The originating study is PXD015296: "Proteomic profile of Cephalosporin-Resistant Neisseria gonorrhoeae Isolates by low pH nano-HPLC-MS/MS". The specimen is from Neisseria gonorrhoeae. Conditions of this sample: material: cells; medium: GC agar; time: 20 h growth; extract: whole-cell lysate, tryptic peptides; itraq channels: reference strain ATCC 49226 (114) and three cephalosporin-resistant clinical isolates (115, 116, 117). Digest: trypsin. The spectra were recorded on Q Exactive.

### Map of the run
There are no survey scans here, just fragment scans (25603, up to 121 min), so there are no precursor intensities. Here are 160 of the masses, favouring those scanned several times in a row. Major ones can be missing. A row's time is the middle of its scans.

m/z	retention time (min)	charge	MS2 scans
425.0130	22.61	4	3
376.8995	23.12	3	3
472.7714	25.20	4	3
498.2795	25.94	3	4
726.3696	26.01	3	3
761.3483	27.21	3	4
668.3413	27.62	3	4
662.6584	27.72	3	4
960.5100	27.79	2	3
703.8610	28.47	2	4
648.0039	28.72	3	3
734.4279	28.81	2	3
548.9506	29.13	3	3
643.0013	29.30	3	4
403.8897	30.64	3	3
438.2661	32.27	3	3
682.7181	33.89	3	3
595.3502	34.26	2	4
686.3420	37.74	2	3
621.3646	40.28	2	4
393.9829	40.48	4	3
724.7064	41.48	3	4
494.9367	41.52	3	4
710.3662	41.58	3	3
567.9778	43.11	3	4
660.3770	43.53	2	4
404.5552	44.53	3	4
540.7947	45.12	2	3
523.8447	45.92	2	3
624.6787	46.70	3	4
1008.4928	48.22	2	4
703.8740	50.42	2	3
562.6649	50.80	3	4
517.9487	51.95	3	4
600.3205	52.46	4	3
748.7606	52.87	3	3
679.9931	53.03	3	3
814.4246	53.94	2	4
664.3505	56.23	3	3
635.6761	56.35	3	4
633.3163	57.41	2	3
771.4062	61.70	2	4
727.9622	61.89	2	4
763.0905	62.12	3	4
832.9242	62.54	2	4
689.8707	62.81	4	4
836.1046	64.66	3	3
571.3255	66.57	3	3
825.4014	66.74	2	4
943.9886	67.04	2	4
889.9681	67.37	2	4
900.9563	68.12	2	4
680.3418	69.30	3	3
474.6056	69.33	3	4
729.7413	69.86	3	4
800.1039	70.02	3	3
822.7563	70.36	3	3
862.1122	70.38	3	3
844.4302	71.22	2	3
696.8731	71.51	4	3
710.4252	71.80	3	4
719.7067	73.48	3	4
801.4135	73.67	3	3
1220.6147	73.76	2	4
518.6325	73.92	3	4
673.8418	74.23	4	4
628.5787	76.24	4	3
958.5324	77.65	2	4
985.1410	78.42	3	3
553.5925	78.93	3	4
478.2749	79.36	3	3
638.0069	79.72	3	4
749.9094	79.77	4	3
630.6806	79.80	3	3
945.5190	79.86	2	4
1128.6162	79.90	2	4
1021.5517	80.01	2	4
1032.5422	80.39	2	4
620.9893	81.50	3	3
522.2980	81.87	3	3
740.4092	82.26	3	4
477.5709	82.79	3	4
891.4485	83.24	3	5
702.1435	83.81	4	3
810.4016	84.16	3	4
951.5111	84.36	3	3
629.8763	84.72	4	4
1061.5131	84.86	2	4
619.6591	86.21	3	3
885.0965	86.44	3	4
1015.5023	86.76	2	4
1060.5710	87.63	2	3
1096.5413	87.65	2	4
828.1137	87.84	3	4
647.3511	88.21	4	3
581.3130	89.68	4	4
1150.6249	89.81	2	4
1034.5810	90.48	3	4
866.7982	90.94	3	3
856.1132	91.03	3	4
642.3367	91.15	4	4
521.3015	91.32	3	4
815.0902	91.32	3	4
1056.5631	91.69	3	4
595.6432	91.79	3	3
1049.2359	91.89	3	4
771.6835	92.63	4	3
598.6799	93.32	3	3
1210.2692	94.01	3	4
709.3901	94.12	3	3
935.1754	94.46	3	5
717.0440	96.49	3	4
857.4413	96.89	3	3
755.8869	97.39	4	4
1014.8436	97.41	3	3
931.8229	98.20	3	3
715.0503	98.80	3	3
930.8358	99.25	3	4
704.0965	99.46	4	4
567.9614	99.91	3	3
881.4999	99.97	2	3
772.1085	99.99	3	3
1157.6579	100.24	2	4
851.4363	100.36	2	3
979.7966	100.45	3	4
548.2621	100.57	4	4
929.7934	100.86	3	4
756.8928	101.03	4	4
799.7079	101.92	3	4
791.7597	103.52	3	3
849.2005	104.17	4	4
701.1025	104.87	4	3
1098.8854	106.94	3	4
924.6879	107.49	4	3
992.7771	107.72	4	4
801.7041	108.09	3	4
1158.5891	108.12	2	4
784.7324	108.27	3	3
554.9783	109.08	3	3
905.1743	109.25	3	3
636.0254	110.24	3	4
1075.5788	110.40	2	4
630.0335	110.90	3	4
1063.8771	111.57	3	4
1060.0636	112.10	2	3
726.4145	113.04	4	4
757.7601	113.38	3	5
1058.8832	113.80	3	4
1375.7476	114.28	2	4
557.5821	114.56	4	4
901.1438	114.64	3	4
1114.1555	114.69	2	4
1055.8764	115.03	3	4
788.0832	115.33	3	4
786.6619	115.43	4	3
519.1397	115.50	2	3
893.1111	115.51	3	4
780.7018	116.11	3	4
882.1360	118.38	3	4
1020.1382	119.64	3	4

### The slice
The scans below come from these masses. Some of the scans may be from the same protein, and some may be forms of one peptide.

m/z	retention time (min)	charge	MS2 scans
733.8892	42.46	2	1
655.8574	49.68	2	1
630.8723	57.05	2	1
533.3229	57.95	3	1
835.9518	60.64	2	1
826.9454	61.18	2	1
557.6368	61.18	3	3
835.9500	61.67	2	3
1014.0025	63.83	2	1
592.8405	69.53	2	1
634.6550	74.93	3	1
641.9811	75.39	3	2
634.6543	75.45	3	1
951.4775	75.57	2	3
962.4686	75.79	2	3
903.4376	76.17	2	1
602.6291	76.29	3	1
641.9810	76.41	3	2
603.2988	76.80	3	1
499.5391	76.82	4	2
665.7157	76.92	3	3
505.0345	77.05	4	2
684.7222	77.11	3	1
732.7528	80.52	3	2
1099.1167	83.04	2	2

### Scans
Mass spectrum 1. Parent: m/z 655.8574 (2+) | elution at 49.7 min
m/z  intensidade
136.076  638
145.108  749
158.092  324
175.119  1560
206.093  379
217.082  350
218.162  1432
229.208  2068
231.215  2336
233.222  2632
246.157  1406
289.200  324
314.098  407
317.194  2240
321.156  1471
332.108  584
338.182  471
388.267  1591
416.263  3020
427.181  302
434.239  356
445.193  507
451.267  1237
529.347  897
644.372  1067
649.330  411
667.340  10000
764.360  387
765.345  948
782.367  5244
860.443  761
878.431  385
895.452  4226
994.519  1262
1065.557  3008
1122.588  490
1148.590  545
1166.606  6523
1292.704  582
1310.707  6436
Annotation: 136.076 imm Y, 145.108 tag ion, 158.092 y1-NH3, 175.119 y1, 217.082 int SE, 218.162 a1, 246.157 b1, 289.200 a2, 314.098 int N(deam)SE-H2O, 317.194 b2, 321.156 y2-NH3, 332.108 int N(deam)SE, 338.182 y2, 388.267 a3, 416.263 b3, 434.239 y3-NH3, 445.193 int LN(deam)SE, 451.267 y3, 529.347 b4, 644.372 b5, 649.330 y5-H2O, 667.340 y5, 764.360 y6-H2O, 765.345 y6-NH3, 782.367 y6, 860.443 b7, 878.431 y7-NH3, 895.452 y7, 994.519 y8, 1065.557 y9, 1310.707 precursor
Candidate: (itraq4)-TAVLN(deam)SEIYR
Confidence: very strong
Source protein: Outer membrane efflux protein (mtrE, A0AB74EBB6)

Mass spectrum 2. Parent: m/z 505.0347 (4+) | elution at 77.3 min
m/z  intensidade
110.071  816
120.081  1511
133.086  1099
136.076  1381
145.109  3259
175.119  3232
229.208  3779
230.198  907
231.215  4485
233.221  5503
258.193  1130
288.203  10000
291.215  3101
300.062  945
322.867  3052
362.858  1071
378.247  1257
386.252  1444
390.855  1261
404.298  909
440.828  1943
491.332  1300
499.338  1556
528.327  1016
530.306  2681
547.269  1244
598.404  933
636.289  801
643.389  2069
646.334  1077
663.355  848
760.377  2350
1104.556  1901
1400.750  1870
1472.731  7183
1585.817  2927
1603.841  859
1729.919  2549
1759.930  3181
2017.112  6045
Annotation: nothing assigned
Candidate: no reliable match

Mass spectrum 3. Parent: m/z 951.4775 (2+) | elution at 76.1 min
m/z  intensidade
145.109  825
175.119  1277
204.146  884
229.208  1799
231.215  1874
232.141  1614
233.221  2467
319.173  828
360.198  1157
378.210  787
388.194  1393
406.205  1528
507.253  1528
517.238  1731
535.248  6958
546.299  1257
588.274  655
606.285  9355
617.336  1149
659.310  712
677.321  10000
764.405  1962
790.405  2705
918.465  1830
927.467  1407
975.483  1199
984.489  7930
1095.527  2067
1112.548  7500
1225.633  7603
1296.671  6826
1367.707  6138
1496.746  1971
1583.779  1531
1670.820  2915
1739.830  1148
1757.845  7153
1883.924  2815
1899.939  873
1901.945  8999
Annotation: 145.109 tag ion, 175.119 y1, 204.146 a1, 232.141 b1, 319.173 b2, 360.198 y3, 378.210 a3, 388.194 b3-H2O, 406.205 b3, 507.253 a4, 517.238 b4-H2O, 535.248 b4, 546.299 y5, 588.274 b5-H2O, 606.285 b5, 617.336 y6, 659.310 b6-H2O, 677.321 b6, 764.405 y7, 790.405 b7, 918.465 b8, 927.467 y8, 975.483 b9, 984.489 y9, 1095.527 y10-NH3, 1112.548 y10, 1225.633 y11, 1296.671 y12, 1367.707 y13, 1496.746 y14, 1583.779 y15, 1670.820 y16, 1901.945 precursor
Candidate: (itraq4)-SSSEAALQGYFASVANR
Confidence: very strong
Source protein: Outer membrane efflux protein (mtrE, A0AB74EBB6)

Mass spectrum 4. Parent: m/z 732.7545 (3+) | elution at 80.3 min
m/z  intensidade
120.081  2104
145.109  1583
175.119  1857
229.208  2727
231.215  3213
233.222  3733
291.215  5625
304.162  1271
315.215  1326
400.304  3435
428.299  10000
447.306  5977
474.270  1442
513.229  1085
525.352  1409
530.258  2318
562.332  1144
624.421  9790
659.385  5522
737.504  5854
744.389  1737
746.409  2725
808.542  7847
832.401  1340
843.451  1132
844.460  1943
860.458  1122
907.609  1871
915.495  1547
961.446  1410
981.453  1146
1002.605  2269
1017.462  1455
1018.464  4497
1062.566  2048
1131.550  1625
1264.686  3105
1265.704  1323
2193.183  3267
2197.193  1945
Annotation: 145.109 tag ion, 291.215 y1, 315.215 b2, 400.304 a3, 428.299 b3, 447.306 y3, 525.352 b4, 562.332 y4, 624.421 b5, 659.385 y5, 737.504 b6, 808.542 b7, 860.458 y7, 907.609 b8
Candidate: (itraq4)-LGIPVIAVVDTNNSPDGVK(itraq4)
Confidence: very strong
Source protein: Small ribosomal subunit protein uS2 (rpsB, Q5F5F3)

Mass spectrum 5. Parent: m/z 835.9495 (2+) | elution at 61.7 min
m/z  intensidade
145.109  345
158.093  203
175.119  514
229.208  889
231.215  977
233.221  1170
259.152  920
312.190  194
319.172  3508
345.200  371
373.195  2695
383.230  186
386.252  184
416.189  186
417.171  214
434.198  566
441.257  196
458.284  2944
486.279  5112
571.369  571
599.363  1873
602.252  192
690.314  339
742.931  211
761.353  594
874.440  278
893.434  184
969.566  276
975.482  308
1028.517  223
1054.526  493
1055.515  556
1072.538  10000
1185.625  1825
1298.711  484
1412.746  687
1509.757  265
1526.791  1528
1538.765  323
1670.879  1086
Annotation: 145.109 tag ion, 158.093 y1-NH3, 175.119 y1, 259.152 b1, 312.190 int LPT, 319.172 y3, 345.200 a2, 373.195 b2, 383.230 int PTLA, 416.189 y4-H2O, 417.171 y4-NH3, 434.198 y4, 458.284 a3, 486.279 b3, 571.369 a4, 599.363 b4, 602.252 y6-NH3, 690.314 y7, 761.353 y8, 874.440 y9, 975.482 y10, 1054.526 y11-H2O, 1055.515 y11-NH3, 1072.538 y11, 1185.625 y12, 1298.711 y13, 1412.746 y14
Candidate: (itraq4)-NNLLPTLAANAN(deam)GSR
Confidence: very strong
Source protein: Outer membrane efflux protein (mtrE, A0AB74EBB6)

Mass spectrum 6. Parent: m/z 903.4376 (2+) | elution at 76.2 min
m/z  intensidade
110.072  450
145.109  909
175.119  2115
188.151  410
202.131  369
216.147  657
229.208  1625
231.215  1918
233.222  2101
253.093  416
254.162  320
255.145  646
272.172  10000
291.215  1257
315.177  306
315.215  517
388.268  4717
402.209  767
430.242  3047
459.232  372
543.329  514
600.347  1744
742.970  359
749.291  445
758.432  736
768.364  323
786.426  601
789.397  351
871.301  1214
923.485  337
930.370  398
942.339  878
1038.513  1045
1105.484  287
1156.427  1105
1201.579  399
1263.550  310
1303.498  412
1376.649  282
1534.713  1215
Annotation: 110.072 imm H, 145.109 tag ion, 175.119 y1, 188.151 a1, 216.147 b1, 253.093 int HD, 254.162 y2-H2O, 255.145 y2-NH3, 272.172 y2, 315.215 b2, 430.242 b3, 543.329 b4, 600.347 b5, 758.432 a6, 768.364 y6, 786.426 b6, 923.485 b7, 1038.513 b8, 1201.579 b9, 1263.550 y10, 1376.649 y11, 1534.713 b12
Candidate: (itraq4)-AVDLGWHDYFADPR
Confidence: very strong
Source protein: Outer membrane efflux protein (mtrE, A0AB74EBB6)

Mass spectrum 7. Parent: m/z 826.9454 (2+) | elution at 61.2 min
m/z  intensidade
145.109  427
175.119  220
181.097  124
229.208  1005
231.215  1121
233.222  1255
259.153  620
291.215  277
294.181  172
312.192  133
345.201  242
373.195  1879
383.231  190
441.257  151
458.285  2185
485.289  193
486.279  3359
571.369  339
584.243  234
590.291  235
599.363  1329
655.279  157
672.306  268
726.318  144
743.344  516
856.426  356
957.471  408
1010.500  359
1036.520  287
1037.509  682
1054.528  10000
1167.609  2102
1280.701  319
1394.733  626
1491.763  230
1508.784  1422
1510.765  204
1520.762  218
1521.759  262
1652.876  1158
Annotation: 145.109 tag ion, 175.119 y1, 259.153 b1, 294.181 int LPT-H2O, 312.192 int LPT, 345.201 a2, 373.195 b2, 383.231 int PTLA, 458.285 a3, 486.279 b3, 571.369 a4, 584.243 y6-NH3, 599.363 b4, 655.279 y7-NH3, 672.306 y7, 726.318 y8-NH3, 743.344 y8, 856.426 y9, 957.471 y10, 1036.520 y11-H2O, 1037.509 y11-NH3, 1054.528 y11, 1167.609 y12, 1280.701 y13, 1394.733 y14, 1652.876 precursor
Candidate: (itraq4)-NNLLPTLAANAN(-nh3)GSR
Confidence: very weak
Not ruled out: (itraq4)-NNLLPTLAAN(-nh3)ANGSR (very weak)
The peaks do not settle the modification site.
Source protein: Outer membrane efflux protein (mtrE, A0AB74EBB6), if the peptide is right

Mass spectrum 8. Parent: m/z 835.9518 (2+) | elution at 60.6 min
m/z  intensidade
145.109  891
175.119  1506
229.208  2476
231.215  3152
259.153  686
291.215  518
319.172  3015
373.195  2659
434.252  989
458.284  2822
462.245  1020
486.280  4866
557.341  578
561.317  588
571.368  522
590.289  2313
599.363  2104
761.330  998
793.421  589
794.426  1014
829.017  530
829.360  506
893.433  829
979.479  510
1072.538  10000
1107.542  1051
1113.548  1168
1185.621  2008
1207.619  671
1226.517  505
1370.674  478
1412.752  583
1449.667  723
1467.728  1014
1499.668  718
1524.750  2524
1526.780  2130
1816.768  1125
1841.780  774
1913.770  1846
Same precursor as scan 5. Shared peaks include that scan's b2, b3, b4, y1, y3, y11, y12 and y14.
Annotation: 145.109 tag ion, 175.119 y1, 259.153 b1, 319.172 y3, 373.195 b2, 458.284 a3, 486.280 b3, 571.368 a4, 599.363 b4, 1072.538 y11, 1185.621 y12, 1412.752 y14
Candidate: (itraq4)-NNLLPTLAANAN(deam)GSR
Confidence: moderate
Source protein: Outer membrane efflux protein (mtrE, A0AB74EBB6), if the peptide is right

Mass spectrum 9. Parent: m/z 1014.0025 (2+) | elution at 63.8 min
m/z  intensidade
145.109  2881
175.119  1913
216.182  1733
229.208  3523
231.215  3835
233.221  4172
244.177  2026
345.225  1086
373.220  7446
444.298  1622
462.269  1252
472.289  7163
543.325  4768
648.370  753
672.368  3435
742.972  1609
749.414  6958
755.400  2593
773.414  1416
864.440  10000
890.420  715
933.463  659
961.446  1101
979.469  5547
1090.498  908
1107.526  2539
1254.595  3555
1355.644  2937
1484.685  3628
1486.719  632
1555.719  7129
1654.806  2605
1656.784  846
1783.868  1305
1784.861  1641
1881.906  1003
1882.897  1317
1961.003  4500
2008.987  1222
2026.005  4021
Annotation: 145.109 tag ion, 175.119 y1, 216.182 a1, 244.177 b1, 345.225 a2, 373.220 b2, 444.298 a3, 462.269 y4, 472.289 b3, 543.325 b4, 648.370 y6, 672.368 b5, 749.414 y7, 755.400 b6-H2O, 773.414 b6, 864.440 y8, 979.469 y9, 1090.498 y10-NH3, 1107.526 y10, 1254.595 y11, 1355.644 y12, 1484.685 y13, 1555.719 y14
Candidate: (itraq4)-VEVAETFQN(deam)DTSVSSIR
Confidence: very strong
Source protein: Outer membrane efflux protein (mtrE, A0AB74EBB6)

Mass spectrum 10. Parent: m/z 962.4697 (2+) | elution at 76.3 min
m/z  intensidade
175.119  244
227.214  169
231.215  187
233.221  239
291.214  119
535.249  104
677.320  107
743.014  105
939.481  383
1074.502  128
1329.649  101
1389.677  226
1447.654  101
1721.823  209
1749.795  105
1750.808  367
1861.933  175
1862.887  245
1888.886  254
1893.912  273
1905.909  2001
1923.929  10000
Annotation: nothing assigned
Candidate: unassigned

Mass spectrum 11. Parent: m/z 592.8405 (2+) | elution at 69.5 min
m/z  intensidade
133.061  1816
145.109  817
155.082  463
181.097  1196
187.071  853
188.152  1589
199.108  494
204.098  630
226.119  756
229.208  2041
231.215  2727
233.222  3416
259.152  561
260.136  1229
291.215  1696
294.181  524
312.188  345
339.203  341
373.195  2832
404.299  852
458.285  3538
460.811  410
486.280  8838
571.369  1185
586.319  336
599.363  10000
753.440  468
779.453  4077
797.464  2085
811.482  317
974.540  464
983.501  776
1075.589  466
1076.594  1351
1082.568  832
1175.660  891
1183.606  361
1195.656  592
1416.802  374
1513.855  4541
Relative to scan 5, the neutral mass is about 486.22 Da lighter. The peaks in common include that scan's b1, b2, b3 and b4. Moved by the same mass: that scan's y7 to 204.098 (y2 here), y11 to 586.319 (y6 here).
Annotation: 133.061 y1, 145.109 tag ion, 181.097 int PT-H2O, 187.071 y2-NH3, 199.108 int PT, 204.098 y2, 259.152 b1, 373.195 b2, 458.285 a3, 486.280 b3, 571.369 a4, 586.319 y6, 599.363 b4, 779.453 b6-H2O, 797.464 b6
Candidate: (itraq4)-NNLLPTLAAN
Confidence: very strong
Source protein: Outer membrane efflux protein (mtrE, A0AB74EBB6)

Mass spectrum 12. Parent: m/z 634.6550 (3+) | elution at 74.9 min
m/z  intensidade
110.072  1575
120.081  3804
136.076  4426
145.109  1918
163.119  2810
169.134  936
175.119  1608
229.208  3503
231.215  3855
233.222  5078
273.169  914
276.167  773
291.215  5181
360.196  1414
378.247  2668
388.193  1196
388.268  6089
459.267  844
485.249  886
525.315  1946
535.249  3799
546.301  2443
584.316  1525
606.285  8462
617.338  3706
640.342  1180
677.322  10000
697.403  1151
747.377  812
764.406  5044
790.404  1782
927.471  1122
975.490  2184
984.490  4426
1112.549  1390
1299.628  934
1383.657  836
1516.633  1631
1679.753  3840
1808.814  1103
Same neutral mass as scan 3, in a different charge state. The peaks in common include scan 3's y1, y3, y5, y6, y7, y8, y9 and y10.
Annotation: 120.081 imm F, 136.076 imm Y, 145.109 tag ion, 175.119 y1, 360.196 y3, 388.193 b3-H2O, 459.267 y4, 535.249 b4, 546.301 y5, 606.285 b5, 617.338 y6, 677.322 b6, 747.377 y7-NH3, 764.406 y7, 790.404 b7, 927.471 y8, 975.490 b9, 984.490 y9, 1112.549 y10
Candidate: (itraq4)-SSSEAALQGYFASVANR
Confidence: very strong
Source protein: Outer membrane efflux protein (mtrE, A0AB74EBB6)

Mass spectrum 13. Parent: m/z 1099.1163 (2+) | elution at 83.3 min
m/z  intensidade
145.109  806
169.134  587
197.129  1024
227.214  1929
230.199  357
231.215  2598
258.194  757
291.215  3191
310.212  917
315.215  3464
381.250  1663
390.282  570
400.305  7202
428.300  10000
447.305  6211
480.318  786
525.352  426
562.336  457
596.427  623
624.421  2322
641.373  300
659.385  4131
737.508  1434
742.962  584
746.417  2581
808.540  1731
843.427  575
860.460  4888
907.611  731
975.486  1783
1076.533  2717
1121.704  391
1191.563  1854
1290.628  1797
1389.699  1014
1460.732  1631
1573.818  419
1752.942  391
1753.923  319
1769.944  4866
Relative to scan 4, this peptide measures about 0.98 Da heavier. Shared peaks include scan 4's b6, b7, b8, y1, y3, y4, y5 and y7.
Annotation: 145.109 tag ion, 169.134 int PV-CO, 197.129 int PV, 230.199 a1, 258.194 b1, 291.215 y1, 310.212 int IPV, 315.215 b2, 381.250 int PVIA, 390.282 y2, 400.305 a3, 428.300 b3, 447.305 y3, 480.318 int PVIAV, 525.352 b4, 562.336 y4, 596.427 a5, 624.421 b5, 641.373 y5-H2O, 659.385 y5, 737.508 b6, 746.417 y6, 808.540 b7, 843.427 y7-NH3, 860.460 y7, 907.611 b8, 975.486 y8, 1076.533 y9, 1121.704 b10, 1191.563 y10, 1290.628 y11, 1389.699 y12, 1460.732 y13, 1573.818 y14, 1769.944 y16
Candidate: (itraq4)-LGIPVIAVVDTN(deam)NSPDGVK(itraq4)
Confidence: very strong
Source protein: Small ribosomal subunit protein uS2 (rpsB, Q5F5F3)

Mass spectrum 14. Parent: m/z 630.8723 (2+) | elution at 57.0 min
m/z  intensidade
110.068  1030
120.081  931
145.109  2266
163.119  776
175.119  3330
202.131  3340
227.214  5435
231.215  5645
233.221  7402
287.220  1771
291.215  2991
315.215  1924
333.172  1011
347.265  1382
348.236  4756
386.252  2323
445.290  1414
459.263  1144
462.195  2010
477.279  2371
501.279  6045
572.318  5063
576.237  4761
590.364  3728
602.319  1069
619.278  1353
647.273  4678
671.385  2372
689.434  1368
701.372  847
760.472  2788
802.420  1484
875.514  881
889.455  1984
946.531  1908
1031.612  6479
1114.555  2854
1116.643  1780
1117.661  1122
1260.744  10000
Annotation: 145.109 tag ion, 202.131 b1, 287.220 a2, 291.215 y1, 315.215 b2, 348.236 y2, 386.252 b3, 477.279 y3, 501.279 b4, 572.318 b5, 590.364 y4, 671.385 b6, 689.434 y5, 760.472 y6, 946.531 y8, 1260.744 precursor
Candidate: (itraq4)-GIADAVLEGK(itraq4)
Confidence: very strong
Source protein: Small ribosomal subunit protein uS2 (rpsB, Q5F5F3)

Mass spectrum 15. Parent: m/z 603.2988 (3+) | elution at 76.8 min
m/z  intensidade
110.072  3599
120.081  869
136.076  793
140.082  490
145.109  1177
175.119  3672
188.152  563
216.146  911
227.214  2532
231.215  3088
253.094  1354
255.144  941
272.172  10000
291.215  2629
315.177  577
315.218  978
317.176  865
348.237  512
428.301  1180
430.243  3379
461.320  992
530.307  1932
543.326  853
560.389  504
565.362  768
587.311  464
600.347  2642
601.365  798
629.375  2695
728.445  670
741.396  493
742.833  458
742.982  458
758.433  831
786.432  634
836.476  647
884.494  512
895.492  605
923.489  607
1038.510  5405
Annotation: 110.072 imm H, 120.081 imm F, 136.076 imm Y, 145.109 tag ion, 175.119 y1, 188.152 a1, 216.146 b1, 253.094 int HD, 255.144 y2-NH3, 272.172 y2, 315.218 b2, 430.243 b3, 543.326 b4, 600.347 b5, 758.433 a6, 786.432 b6, 895.492 a7, 923.489 b7, 1038.510 b8
Candidate: (itraq4)-AVDLGWHDYFADPR with an M+2 precursor
Confidence: very strong
Source protein: Outer membrane efflux protein (mtrE, A0AB74EBB6)

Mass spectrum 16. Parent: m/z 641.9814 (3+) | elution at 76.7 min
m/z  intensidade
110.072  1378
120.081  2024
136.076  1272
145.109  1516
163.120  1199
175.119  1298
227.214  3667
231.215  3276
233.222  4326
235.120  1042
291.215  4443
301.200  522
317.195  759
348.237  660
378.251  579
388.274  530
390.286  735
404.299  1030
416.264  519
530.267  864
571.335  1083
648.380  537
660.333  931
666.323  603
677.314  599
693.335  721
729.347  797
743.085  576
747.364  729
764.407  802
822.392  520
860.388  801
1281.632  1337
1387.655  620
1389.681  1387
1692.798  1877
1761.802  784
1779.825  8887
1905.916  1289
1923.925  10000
Annotation: nothing assigned
Candidate: unassigned

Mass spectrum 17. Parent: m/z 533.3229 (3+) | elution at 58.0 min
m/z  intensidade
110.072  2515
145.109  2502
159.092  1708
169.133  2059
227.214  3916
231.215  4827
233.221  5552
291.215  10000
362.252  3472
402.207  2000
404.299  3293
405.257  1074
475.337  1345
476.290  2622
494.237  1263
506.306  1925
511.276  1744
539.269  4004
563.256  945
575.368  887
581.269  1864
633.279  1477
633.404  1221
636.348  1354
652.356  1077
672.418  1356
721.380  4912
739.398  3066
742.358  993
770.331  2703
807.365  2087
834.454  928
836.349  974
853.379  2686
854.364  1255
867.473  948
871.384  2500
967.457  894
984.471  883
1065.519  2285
Annotation: 110.072 imm H, 145.109 tag ion, 291.215 y1, 362.252 y2, 402.207 b3, 511.276 a4, 539.269 b4, 633.404 y5, 652.356 b5, 721.380 b6-H2O, 834.454 b7-H2O
Candidate: (itraq4)-DAAHLSLIATVAK(itraq4)
Confidence: very strong
Source protein: Outer membrane efflux protein (mtrE, A0AB74EBB6)

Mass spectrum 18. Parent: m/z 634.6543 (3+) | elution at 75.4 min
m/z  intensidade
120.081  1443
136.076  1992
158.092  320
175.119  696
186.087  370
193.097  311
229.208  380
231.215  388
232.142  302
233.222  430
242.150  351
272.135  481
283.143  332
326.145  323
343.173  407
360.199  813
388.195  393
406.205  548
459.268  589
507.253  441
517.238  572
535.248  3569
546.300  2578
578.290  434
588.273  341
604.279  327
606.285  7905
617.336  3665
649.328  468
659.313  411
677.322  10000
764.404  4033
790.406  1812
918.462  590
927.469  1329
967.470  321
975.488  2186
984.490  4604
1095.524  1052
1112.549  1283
Same neutral mass as scan 3, at another charge. The peaks in common include scan 3's y1, y3, y5, y6, y7, y8, y9 and y10.
Annotation: 120.081 imm F, 136.076 imm Y, 158.092 y1-NH3, 175.119 y1, 186.087 int QG, 232.142 b1, 242.150 int LQ, 272.135 y2-NH3, 343.173 y3-NH3, 360.199 y3, 388.195 b3-H2O, 406.205 b3, 459.268 y4, 507.253 a4, 517.238 b4-H2O, 535.248 b4, 546.300 y5, 578.290 a5, 588.273 b5-H2O, 606.285 b5, 617.336 y6, 649.328 a6, 659.313 b6-H2O, 677.322 b6, 764.404 y7, 790.406 b7, 918.462 b8, 927.469 y8, 967.470 y9-NH3, 975.488 b9, 984.490 y9, 1095.524 y10-NH3, 1112.549 y10
Candidate: (itraq4)-SSSEAALQGYFASVANR
Confidence: very strong
Source protein: Outer membrane efflux protein (mtrE, A0AB74EBB6)

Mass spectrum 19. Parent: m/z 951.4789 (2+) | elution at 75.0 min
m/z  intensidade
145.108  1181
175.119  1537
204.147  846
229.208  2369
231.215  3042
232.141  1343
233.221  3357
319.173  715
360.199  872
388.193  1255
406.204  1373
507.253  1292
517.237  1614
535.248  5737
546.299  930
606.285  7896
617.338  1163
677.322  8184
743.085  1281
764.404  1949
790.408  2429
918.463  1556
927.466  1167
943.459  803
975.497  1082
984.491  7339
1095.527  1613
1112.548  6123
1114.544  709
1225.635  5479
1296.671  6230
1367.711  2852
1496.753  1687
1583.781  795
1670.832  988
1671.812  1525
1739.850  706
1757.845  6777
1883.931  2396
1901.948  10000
Same neutral mass as scan 12, at another charge and at about the same time. The peaks in common include that scan's y1, y3, y5, y6, y7, y8, y9 and y10.
Annotation: 145.108 tag ion, 175.119 y1, 204.147 a1, 232.141 b1, 319.173 b2, 360.199 y3, 388.193 b3-H2O, 406.204 b3, 507.253 a4, 517.237 b4-H2O, 535.248 b4, 546.299 y5, 606.285 b5, 617.338 y6, 677.322 b6, 764.404 y7, 790.408 b7, 918.463 b8, 927.466 y8, 984.491 y9, 1095.527 y10-NH3, 1112.548 y10, 1225.635 y11, 1296.671 y12, 1367.711 y13, 1496.753 y14, 1583.781 y15, 1901.948 precursor
Candidate: (itraq4)-SSSEAALQGYFASVANR
Confidence: very strong
Source protein: Outer membrane efflux protein (mtrE, A0AB74EBB6)

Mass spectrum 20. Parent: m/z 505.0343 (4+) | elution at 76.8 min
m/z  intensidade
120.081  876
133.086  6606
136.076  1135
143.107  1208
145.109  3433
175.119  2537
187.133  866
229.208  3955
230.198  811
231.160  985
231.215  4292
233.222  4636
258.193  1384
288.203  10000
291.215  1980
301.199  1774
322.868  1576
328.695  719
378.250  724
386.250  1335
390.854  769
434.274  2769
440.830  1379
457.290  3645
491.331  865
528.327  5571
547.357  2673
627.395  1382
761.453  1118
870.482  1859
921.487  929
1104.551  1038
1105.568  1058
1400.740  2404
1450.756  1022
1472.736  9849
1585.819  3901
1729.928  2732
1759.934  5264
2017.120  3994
Annotation: 145.109 tag ion, 175.119 y1, 230.198 a1, 258.193 b1, 288.203 y2, 328.695 y5^2, 1729.928 b15, 1759.934 y16, 2017.120 precursor
Candidate: (itraq4)-LPAGLSSEVLLDRPDIR plus a sodium ion in place of a proton (+21.982 Da), site not determined
Confidence: weak
Source protein: Outer membrane efflux protein (mtrE, A0AB74EBB6), if the peptide is right

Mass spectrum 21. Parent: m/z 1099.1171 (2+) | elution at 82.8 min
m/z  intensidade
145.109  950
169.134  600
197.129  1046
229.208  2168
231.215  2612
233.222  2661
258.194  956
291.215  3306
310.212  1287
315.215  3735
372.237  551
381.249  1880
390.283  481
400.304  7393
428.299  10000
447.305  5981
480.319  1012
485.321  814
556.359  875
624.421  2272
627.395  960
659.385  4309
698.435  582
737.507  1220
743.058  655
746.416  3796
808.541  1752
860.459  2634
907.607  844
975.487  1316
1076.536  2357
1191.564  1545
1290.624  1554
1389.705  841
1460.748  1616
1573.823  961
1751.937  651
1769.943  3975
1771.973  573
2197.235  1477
Same precursor as scan 13. Recurring here: scan 13's y8, y9, y10, y11, y12, y13, y14 and y16.
Annotation: 145.109 tag ion, 169.134 int PV-CO, 197.129 int PV, 258.194 b1, 291.215 y1, 310.212 int IPV, 315.215 b2, 381.249 int PVIA, 390.283 y2, 400.304 a3, 428.299 b3, 447.305 y3, 480.319 int PVIAV, 624.421 b5, 659.385 y5, 737.507 b6, 746.416 y6, 808.541 b7, 860.459 y7, 907.607 b8, 975.487 y8, 1076.536 y9, 1191.564 y10, 1290.624 y11, 1389.705 y12, 1460.748 y13, 1573.823 y14, 1751.937 y16-H2O, 1769.943 y16, 2197.235 precursor
Candidate: (itraq4)-LGIPVIAVVDTN(deam)NSPDGVK(itraq4)
Confidence: strong
Not ruled out: (itraq4)-LGIPVIAVVDTNN(deam)SPDGVK(itraq4) (very weak)
The peaks do not settle the modification site.
Source protein: Small ribosomal subunit protein uS2 (rpsB, Q5F5F3)

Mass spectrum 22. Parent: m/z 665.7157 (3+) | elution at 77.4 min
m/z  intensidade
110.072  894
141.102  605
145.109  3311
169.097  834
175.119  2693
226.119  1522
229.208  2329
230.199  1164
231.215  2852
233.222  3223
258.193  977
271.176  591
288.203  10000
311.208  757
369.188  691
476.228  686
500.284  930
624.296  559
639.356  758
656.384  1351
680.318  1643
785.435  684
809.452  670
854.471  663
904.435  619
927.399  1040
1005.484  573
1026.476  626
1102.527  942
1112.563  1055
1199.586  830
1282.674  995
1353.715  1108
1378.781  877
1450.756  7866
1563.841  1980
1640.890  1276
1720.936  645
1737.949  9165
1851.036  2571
Annotation: 141.102 int PA-CO, 145.109 tag ion, 169.097 int PA, 175.119 y1, 226.119 int PAG, 230.199 a1, 258.193 b1, 271.176 y2-NH3, 288.203 y2, 369.188 int DRP, 500.284 y4, 639.356 y5-NH3, 656.384 y5, 785.435 y14^2, 854.471 b15^2, 1640.890 y15, 1720.936 y16-NH3, 1737.949 y16
Candidate: (itraq4)-LPAGLSSEVLLDRPDIR
Confidence: strong
Source protein: Outer membrane efflux protein (mtrE, A0AB74EBB6)
Probable second peptide in the scan: (itraq4)-AMEFGLPPTGGC(cam)GIGIDR, 3+, precursor 664.67. Ions: 476.228 b3, 680.318 b5, 904.435 y9, 1005.484 y10, 1102.527 y11, 1199.586 y12

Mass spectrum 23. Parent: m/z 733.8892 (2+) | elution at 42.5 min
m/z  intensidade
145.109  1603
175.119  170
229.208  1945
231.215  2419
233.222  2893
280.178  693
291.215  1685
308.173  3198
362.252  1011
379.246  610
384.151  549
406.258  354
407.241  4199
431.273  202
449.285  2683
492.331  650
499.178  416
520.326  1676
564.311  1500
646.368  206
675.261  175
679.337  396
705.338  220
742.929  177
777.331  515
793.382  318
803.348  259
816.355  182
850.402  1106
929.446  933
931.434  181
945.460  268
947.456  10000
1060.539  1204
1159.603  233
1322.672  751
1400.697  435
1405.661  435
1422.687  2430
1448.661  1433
Annotation: 145.109 tag ion, 280.178 a1, 291.215 y1, 308.173 b1, 362.252 y2, 379.246 a2, 384.151 int PGND, 407.241 b2, 431.273 y3-H2O, 449.285 y3, 492.331 a3, 499.178 int PGNDD, 520.326 b3, 564.311 y4, 679.337 y5, 793.382 y6, 850.402 y7, 929.446 y8-H2O, 947.456 y8, 1060.539 y9, 1159.603 y10
Candidate: (itraq4)-YVIPGNDDSAK(itraq4)
Confidence: very strong
Source protein: Small ribosomal subunit protein uS2 (rpsB, Q5F5F3)

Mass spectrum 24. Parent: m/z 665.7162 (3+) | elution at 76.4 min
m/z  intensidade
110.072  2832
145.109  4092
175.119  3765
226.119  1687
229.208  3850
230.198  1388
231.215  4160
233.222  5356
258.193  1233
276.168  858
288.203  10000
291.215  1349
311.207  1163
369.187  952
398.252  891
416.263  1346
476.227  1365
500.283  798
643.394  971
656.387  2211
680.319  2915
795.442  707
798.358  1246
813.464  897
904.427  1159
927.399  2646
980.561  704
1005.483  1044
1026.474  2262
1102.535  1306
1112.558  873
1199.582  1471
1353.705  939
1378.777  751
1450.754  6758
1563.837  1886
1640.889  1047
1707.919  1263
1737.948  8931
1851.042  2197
Same precursor as scan 22. The peaks in common include scan 22's b1, y1, y2, y4, y5, y15 and y16.
Annotation: 145.109 tag ion, 175.119 y1, 226.119 int PAG, 230.198 a1, 258.193 b1, 288.203 y2, 369.187 int DRP, 500.283 y4, 656.387 y5, 980.561 b9-H2O, 1640.889 y15, 1737.948 y16
Candidate: (itraq4)-LPAGLSSEVLLDRPDIR
Confidence: strong
Source protein: Outer membrane efflux protein (mtrE, A0AB74EBB6)
Probable second peptide in the scan: (itraq4)-AMEFGLPPTGGC(cam)GIGIDR, 3+, precursor 664.66. Ions: 476.227 b3, 680.319 b5, 904.427 y9, 1005.483 y10, 1102.535 y11, 1199.582 y12

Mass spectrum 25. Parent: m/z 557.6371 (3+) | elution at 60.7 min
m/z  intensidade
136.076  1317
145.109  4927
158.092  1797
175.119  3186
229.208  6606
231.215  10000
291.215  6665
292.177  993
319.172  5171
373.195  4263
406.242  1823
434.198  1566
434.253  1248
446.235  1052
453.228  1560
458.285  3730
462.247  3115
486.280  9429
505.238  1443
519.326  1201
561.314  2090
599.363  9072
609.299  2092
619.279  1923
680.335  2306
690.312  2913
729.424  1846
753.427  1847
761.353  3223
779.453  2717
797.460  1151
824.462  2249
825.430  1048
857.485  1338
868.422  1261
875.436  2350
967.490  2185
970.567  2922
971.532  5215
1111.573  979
Same neutral mass as scan 5, at another charge. Recurring here: scan 5's b2, b3, b4, y1, y3, y4, y7 and y8.
Annotation: 145.109 tag ion, 158.092 y1-NH3, 175.119 y1, 319.172 y3, 373.195 b2, 434.198 y4, 458.285 a3, 486.280 b3, 505.238 y5, 599.363 b4, 619.279 y6, 690.312 y7, 761.353 y8, 779.453 b6-H2O, 797.460 b6
Candidate: (itraq4)-NNLLPTLAANAN(deam)GSR
Confidence: very strong
Source protein: Outer membrane efflux protein (mtrE, A0AB74EBB6)

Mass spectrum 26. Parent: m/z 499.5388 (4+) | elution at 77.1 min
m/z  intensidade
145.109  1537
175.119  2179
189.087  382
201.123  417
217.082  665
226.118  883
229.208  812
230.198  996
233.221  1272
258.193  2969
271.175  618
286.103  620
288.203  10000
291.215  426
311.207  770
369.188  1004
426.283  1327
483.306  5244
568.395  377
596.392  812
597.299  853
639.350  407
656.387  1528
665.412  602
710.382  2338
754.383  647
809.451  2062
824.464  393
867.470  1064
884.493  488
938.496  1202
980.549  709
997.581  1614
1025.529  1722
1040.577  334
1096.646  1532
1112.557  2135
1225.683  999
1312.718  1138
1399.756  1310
The same neutral mass as scan 24, at another charge. Recurring here: scan 24's b1, y1, y2 and y5.
Annotation: 145.109 tag ion, 175.119 y1, 189.087 int SE-CO, 201.123 int LS, 217.082 int SE, 226.118 int PAG, 230.198 a1, 258.193 b1, 271.175 y2-NH3, 288.203 y2, 369.188 int DRP, 426.283 b3, 483.306 b4, 568.395 a5, 596.392 b5, 639.350 y5-NH3, 656.387 y5, 665.412 b6-H2O, 754.383 y6-NH3, 867.470 y7-NH3, 884.493 y7, 980.549 b9-H2O, 997.581 y8, 1096.646 y9, 1225.683 y10, 1312.718 y11, 1399.756 y12
Candidate: (itraq4)-LPAGLSSEVLLDRPDIR
Confidence: very strong
Source protein: Outer membrane efflux protein (mtrE, A0AB74EBB6)

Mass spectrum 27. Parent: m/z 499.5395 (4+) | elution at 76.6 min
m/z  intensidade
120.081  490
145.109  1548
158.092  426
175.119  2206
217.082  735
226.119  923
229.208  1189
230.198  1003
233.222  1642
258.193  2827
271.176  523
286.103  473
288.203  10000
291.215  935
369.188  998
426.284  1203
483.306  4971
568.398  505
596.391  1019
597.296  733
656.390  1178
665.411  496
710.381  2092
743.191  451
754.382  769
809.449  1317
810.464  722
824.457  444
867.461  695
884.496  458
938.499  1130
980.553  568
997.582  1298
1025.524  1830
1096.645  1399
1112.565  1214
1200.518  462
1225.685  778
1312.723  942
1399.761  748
The same neutral mass as scan 24, in a different charge state and at about the same time. The peaks in common include scan 24's b1, y1, y2 and y5.
Annotation: 145.109 tag ion, 158.092 y1-NH3, 175.119 y1, 217.082 int SE, 226.119 int PAG, 230.198 a1, 258.193 b1, 271.176 y2-NH3, 288.203 y2, 369.188 int DRP, 426.284 b3, 483.306 b4, 568.398 a5, 596.391 b5, 656.390 y5, 665.411 b6-H2O, 754.382 y6-NH3, 867.461 y7-NH3, 884.496 y7, 980.553 b9-H2O, 997.582 y8, 1096.645 y9, 1225.685 y10, 1312.723 y11, 1399.761 y12
Candidate: (itraq4)-LPAGLSSEVLLDRPDIR
Confidence: very strong
Source protein: Outer membrane efflux protein (mtrE, A0AB74EBB6)

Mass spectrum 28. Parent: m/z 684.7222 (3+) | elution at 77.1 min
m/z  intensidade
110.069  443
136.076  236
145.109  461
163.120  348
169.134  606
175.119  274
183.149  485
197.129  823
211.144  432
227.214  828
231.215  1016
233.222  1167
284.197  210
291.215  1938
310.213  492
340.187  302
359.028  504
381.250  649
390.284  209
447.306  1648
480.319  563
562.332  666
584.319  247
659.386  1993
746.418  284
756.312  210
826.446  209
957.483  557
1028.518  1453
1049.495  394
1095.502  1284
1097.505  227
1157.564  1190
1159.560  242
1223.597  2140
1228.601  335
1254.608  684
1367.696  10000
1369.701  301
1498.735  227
Against scan 4, this peptide measures about 144.10 Da lighter. Shared peaks include scan 4's y1, y3, y4 and y5. Shifted by that mass: that scan's b3 to 284.197, b4 to 381.250, b5 to 480.319.
Annotation: 145.109 tag ion, 284.197 b3, 291.215 y1, 310.213 int IPV, 381.250 b4, 390.284 y2, 447.306 y3, 480.319 b5, 562.332 y4, 659.386 y5, 746.418 y6, 957.483 y8-NH3
Candidate: LGIPVIAVVDTNNSPDGVK(itraq4)
Confidence: very strong
Source protein: Small ribosomal subunit protein uS2 (rpsB, Q5F5F3)

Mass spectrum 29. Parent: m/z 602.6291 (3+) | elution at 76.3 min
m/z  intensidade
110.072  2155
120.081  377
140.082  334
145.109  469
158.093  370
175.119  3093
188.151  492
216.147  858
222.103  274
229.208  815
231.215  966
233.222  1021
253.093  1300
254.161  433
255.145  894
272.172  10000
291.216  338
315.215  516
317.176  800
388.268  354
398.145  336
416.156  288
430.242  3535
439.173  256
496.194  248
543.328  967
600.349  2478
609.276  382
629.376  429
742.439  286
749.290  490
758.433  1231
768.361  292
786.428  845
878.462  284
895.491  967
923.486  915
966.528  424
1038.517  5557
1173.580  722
The same neutral mass as scan 6, in a different charge state and at about the same time. The peaks in common include scan 6's b4, b5, b6, b7, b8, y1, y2 and y6.
Annotation: 110.072 imm H, 120.081 imm F, 145.109 tag ion, 158.093 y1-NH3, 175.119 y1, 188.151 a1, 216.147 b1, 253.093 int HD, 254.161 y2-H2O, 255.145 y2-NH3, 272.172 y2, 315.215 b2, 416.156 int HDY, 430.242 b3, 439.173 int WHD, 496.194 int GWHD, 543.328 b4, 600.349 b5, 758.433 a6, 768.361 y6, 786.428 b6, 895.491 a7, 923.486 b7, 1038.517 b8
Candidate: (itraq4)-AVDLGWHDYFADPR
Confidence: very strong
Source protein: Outer membrane efflux protein (mtrE, A0AB74EBB6)

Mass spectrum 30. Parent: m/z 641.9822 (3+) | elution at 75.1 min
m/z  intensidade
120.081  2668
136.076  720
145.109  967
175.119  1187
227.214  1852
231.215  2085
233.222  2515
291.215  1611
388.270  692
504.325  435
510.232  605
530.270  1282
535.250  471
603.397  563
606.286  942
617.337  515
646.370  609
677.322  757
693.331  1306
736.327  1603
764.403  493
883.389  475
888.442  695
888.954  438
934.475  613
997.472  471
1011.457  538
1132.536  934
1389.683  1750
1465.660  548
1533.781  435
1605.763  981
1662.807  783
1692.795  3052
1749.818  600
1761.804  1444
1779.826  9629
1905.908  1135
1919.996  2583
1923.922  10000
Annotation: nothing assigned
Candidate: no peptide assigned

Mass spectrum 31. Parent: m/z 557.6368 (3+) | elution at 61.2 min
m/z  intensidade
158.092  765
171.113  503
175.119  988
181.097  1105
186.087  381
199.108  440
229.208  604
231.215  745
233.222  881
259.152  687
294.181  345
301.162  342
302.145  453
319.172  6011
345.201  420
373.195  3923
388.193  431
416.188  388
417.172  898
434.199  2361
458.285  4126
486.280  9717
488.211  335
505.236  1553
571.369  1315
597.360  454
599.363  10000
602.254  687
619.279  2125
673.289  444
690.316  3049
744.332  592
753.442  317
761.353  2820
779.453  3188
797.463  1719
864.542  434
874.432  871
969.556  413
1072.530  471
The same precursor as scan 25. Recurring here: scan 25's b6, y1, y3, y4, y5, y6, y7 and y8.
Annotation: 158.092 y1-NH3, 171.113 int PT-CO, 175.119 y1, 181.097 int PT-H2O, 186.087 int AN, 199.108 int PT, 259.152 b1, 301.162 y3-H2O, 302.145 y3-NH3, 319.172 y3, 345.201 a2, 373.195 b2, 416.188 y4-H2O, 417.172 y4-NH3, 434.199 y4, 458.285 a3, 486.280 b3, 488.211 y5-NH3, 505.236 y5, 571.369 a4, 599.363 b4, 602.254 y6-NH3, 619.279 y6, 673.289 y7-NH3, 690.316 y7, 744.332 y8-NH3, 761.353 y8, 779.453 b6-H2O, 797.463 b6, 874.432 y9, 1072.530 y11
Candidate: (itraq4)-NNLLPTLAANAN(deam)GSR
Confidence: very strong
Source protein: Outer membrane efflux protein (mtrE, A0AB74EBB6)

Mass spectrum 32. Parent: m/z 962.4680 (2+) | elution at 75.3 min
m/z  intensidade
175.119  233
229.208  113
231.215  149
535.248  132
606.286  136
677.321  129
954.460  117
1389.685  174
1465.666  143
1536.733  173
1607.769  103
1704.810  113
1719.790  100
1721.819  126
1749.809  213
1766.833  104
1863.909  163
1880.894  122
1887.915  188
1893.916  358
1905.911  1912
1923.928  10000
Annotation: nothing assigned
Candidate: unassigned

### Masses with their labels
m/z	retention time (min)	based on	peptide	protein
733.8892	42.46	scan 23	(itraq4)-YVIPGNDDSAK(itraq4)	rpsB
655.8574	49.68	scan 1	(itraq4)-TAVLN(deam)SEIYR	mtrE
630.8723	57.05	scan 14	(itraq4)-GIADAVLEGK(itraq4)	rpsB
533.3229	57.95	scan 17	(itraq4)-DAAHLSLIATVAK(itraq4)	mtrE
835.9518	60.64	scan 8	(itraq4)-NNLLPTLAANAN(deam)GSR (uncertain)	mtrE, if the peptide is right
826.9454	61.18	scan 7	(itraq4)-NNLLPTLAANAN(-nh3)GSR (only a guess)	mtrE, if the peptide is right
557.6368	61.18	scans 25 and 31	(itraq4)-NNLLPTLAANAN(deam)GSR	mtrE
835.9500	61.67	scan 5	(itraq4)-NNLLPTLAANAN(deam)GSR	mtrE
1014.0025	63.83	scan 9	(itraq4)-VEVAETFQN(deam)DTSVSSIR	mtrE
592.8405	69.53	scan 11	(itraq4)-NNLLPTLAAN	mtrE
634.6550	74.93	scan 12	(itraq4)-SSSEAALQGYFASVANR	mtrE
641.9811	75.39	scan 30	no label	-
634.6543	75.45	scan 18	(itraq4)-SSSEAALQGYFASVANR	mtrE
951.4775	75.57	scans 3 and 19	(itraq4)-SSSEAALQGYFASVANR	mtrE
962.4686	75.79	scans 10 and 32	no label	-
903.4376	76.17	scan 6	(itraq4)-AVDLGWHDYFADPR	mtrE
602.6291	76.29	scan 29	(itraq4)-AVDLGWHDYFADPR	mtrE
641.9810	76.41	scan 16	no label	-
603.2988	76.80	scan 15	(itraq4)-AVDLGWHDYFADPR with an M+2 precursor	mtrE
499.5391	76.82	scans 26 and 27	(itraq4)-LPAGLSSEVLLDRPDIR	mtrE
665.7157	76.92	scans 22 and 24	(itraq4)-LPAGLSSEVLLDRPDIR	mtrE
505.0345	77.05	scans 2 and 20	(itraq4)-LPAGLSSEVLLDRPDIR with a sodium ion in place of a proton (+21.982 Da); the site is not settled (only a guess)	mtrE, if the peptide is right
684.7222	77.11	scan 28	LGIPVIAVVDTNNSPDGVK(itraq4)	rpsB
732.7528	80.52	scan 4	(itraq4)-LGIPVIAVVDTNNSPDGVK(itraq4)	rpsB
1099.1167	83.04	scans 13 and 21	(itraq4)-LGIPVIAVVDTN(deam)NSPDGVK(itraq4)	rpsB

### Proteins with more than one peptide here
- Scans 1, 3, 5, 6, 9, 11, 12, 15, 17, 18, 19, 22, 24, 25, 26, 27, 29 and 31: 8 peptides of Outer membrane efflux protein (mtrE, A0AB74EBB6). These scans cover residues 32-62, 79-88, 96-110, 142-171 and 269-285 of its 467 residues. Scans 7, 8 and 20 may belong here too.
- Scans 4, 13, 14, 21, 23 and 28: 3 peptides of Small ribosomal subunit protein uS2 (rpsB, Q5F5F3). These scans cover residues 179-208 and 216-225 of its 242 residues.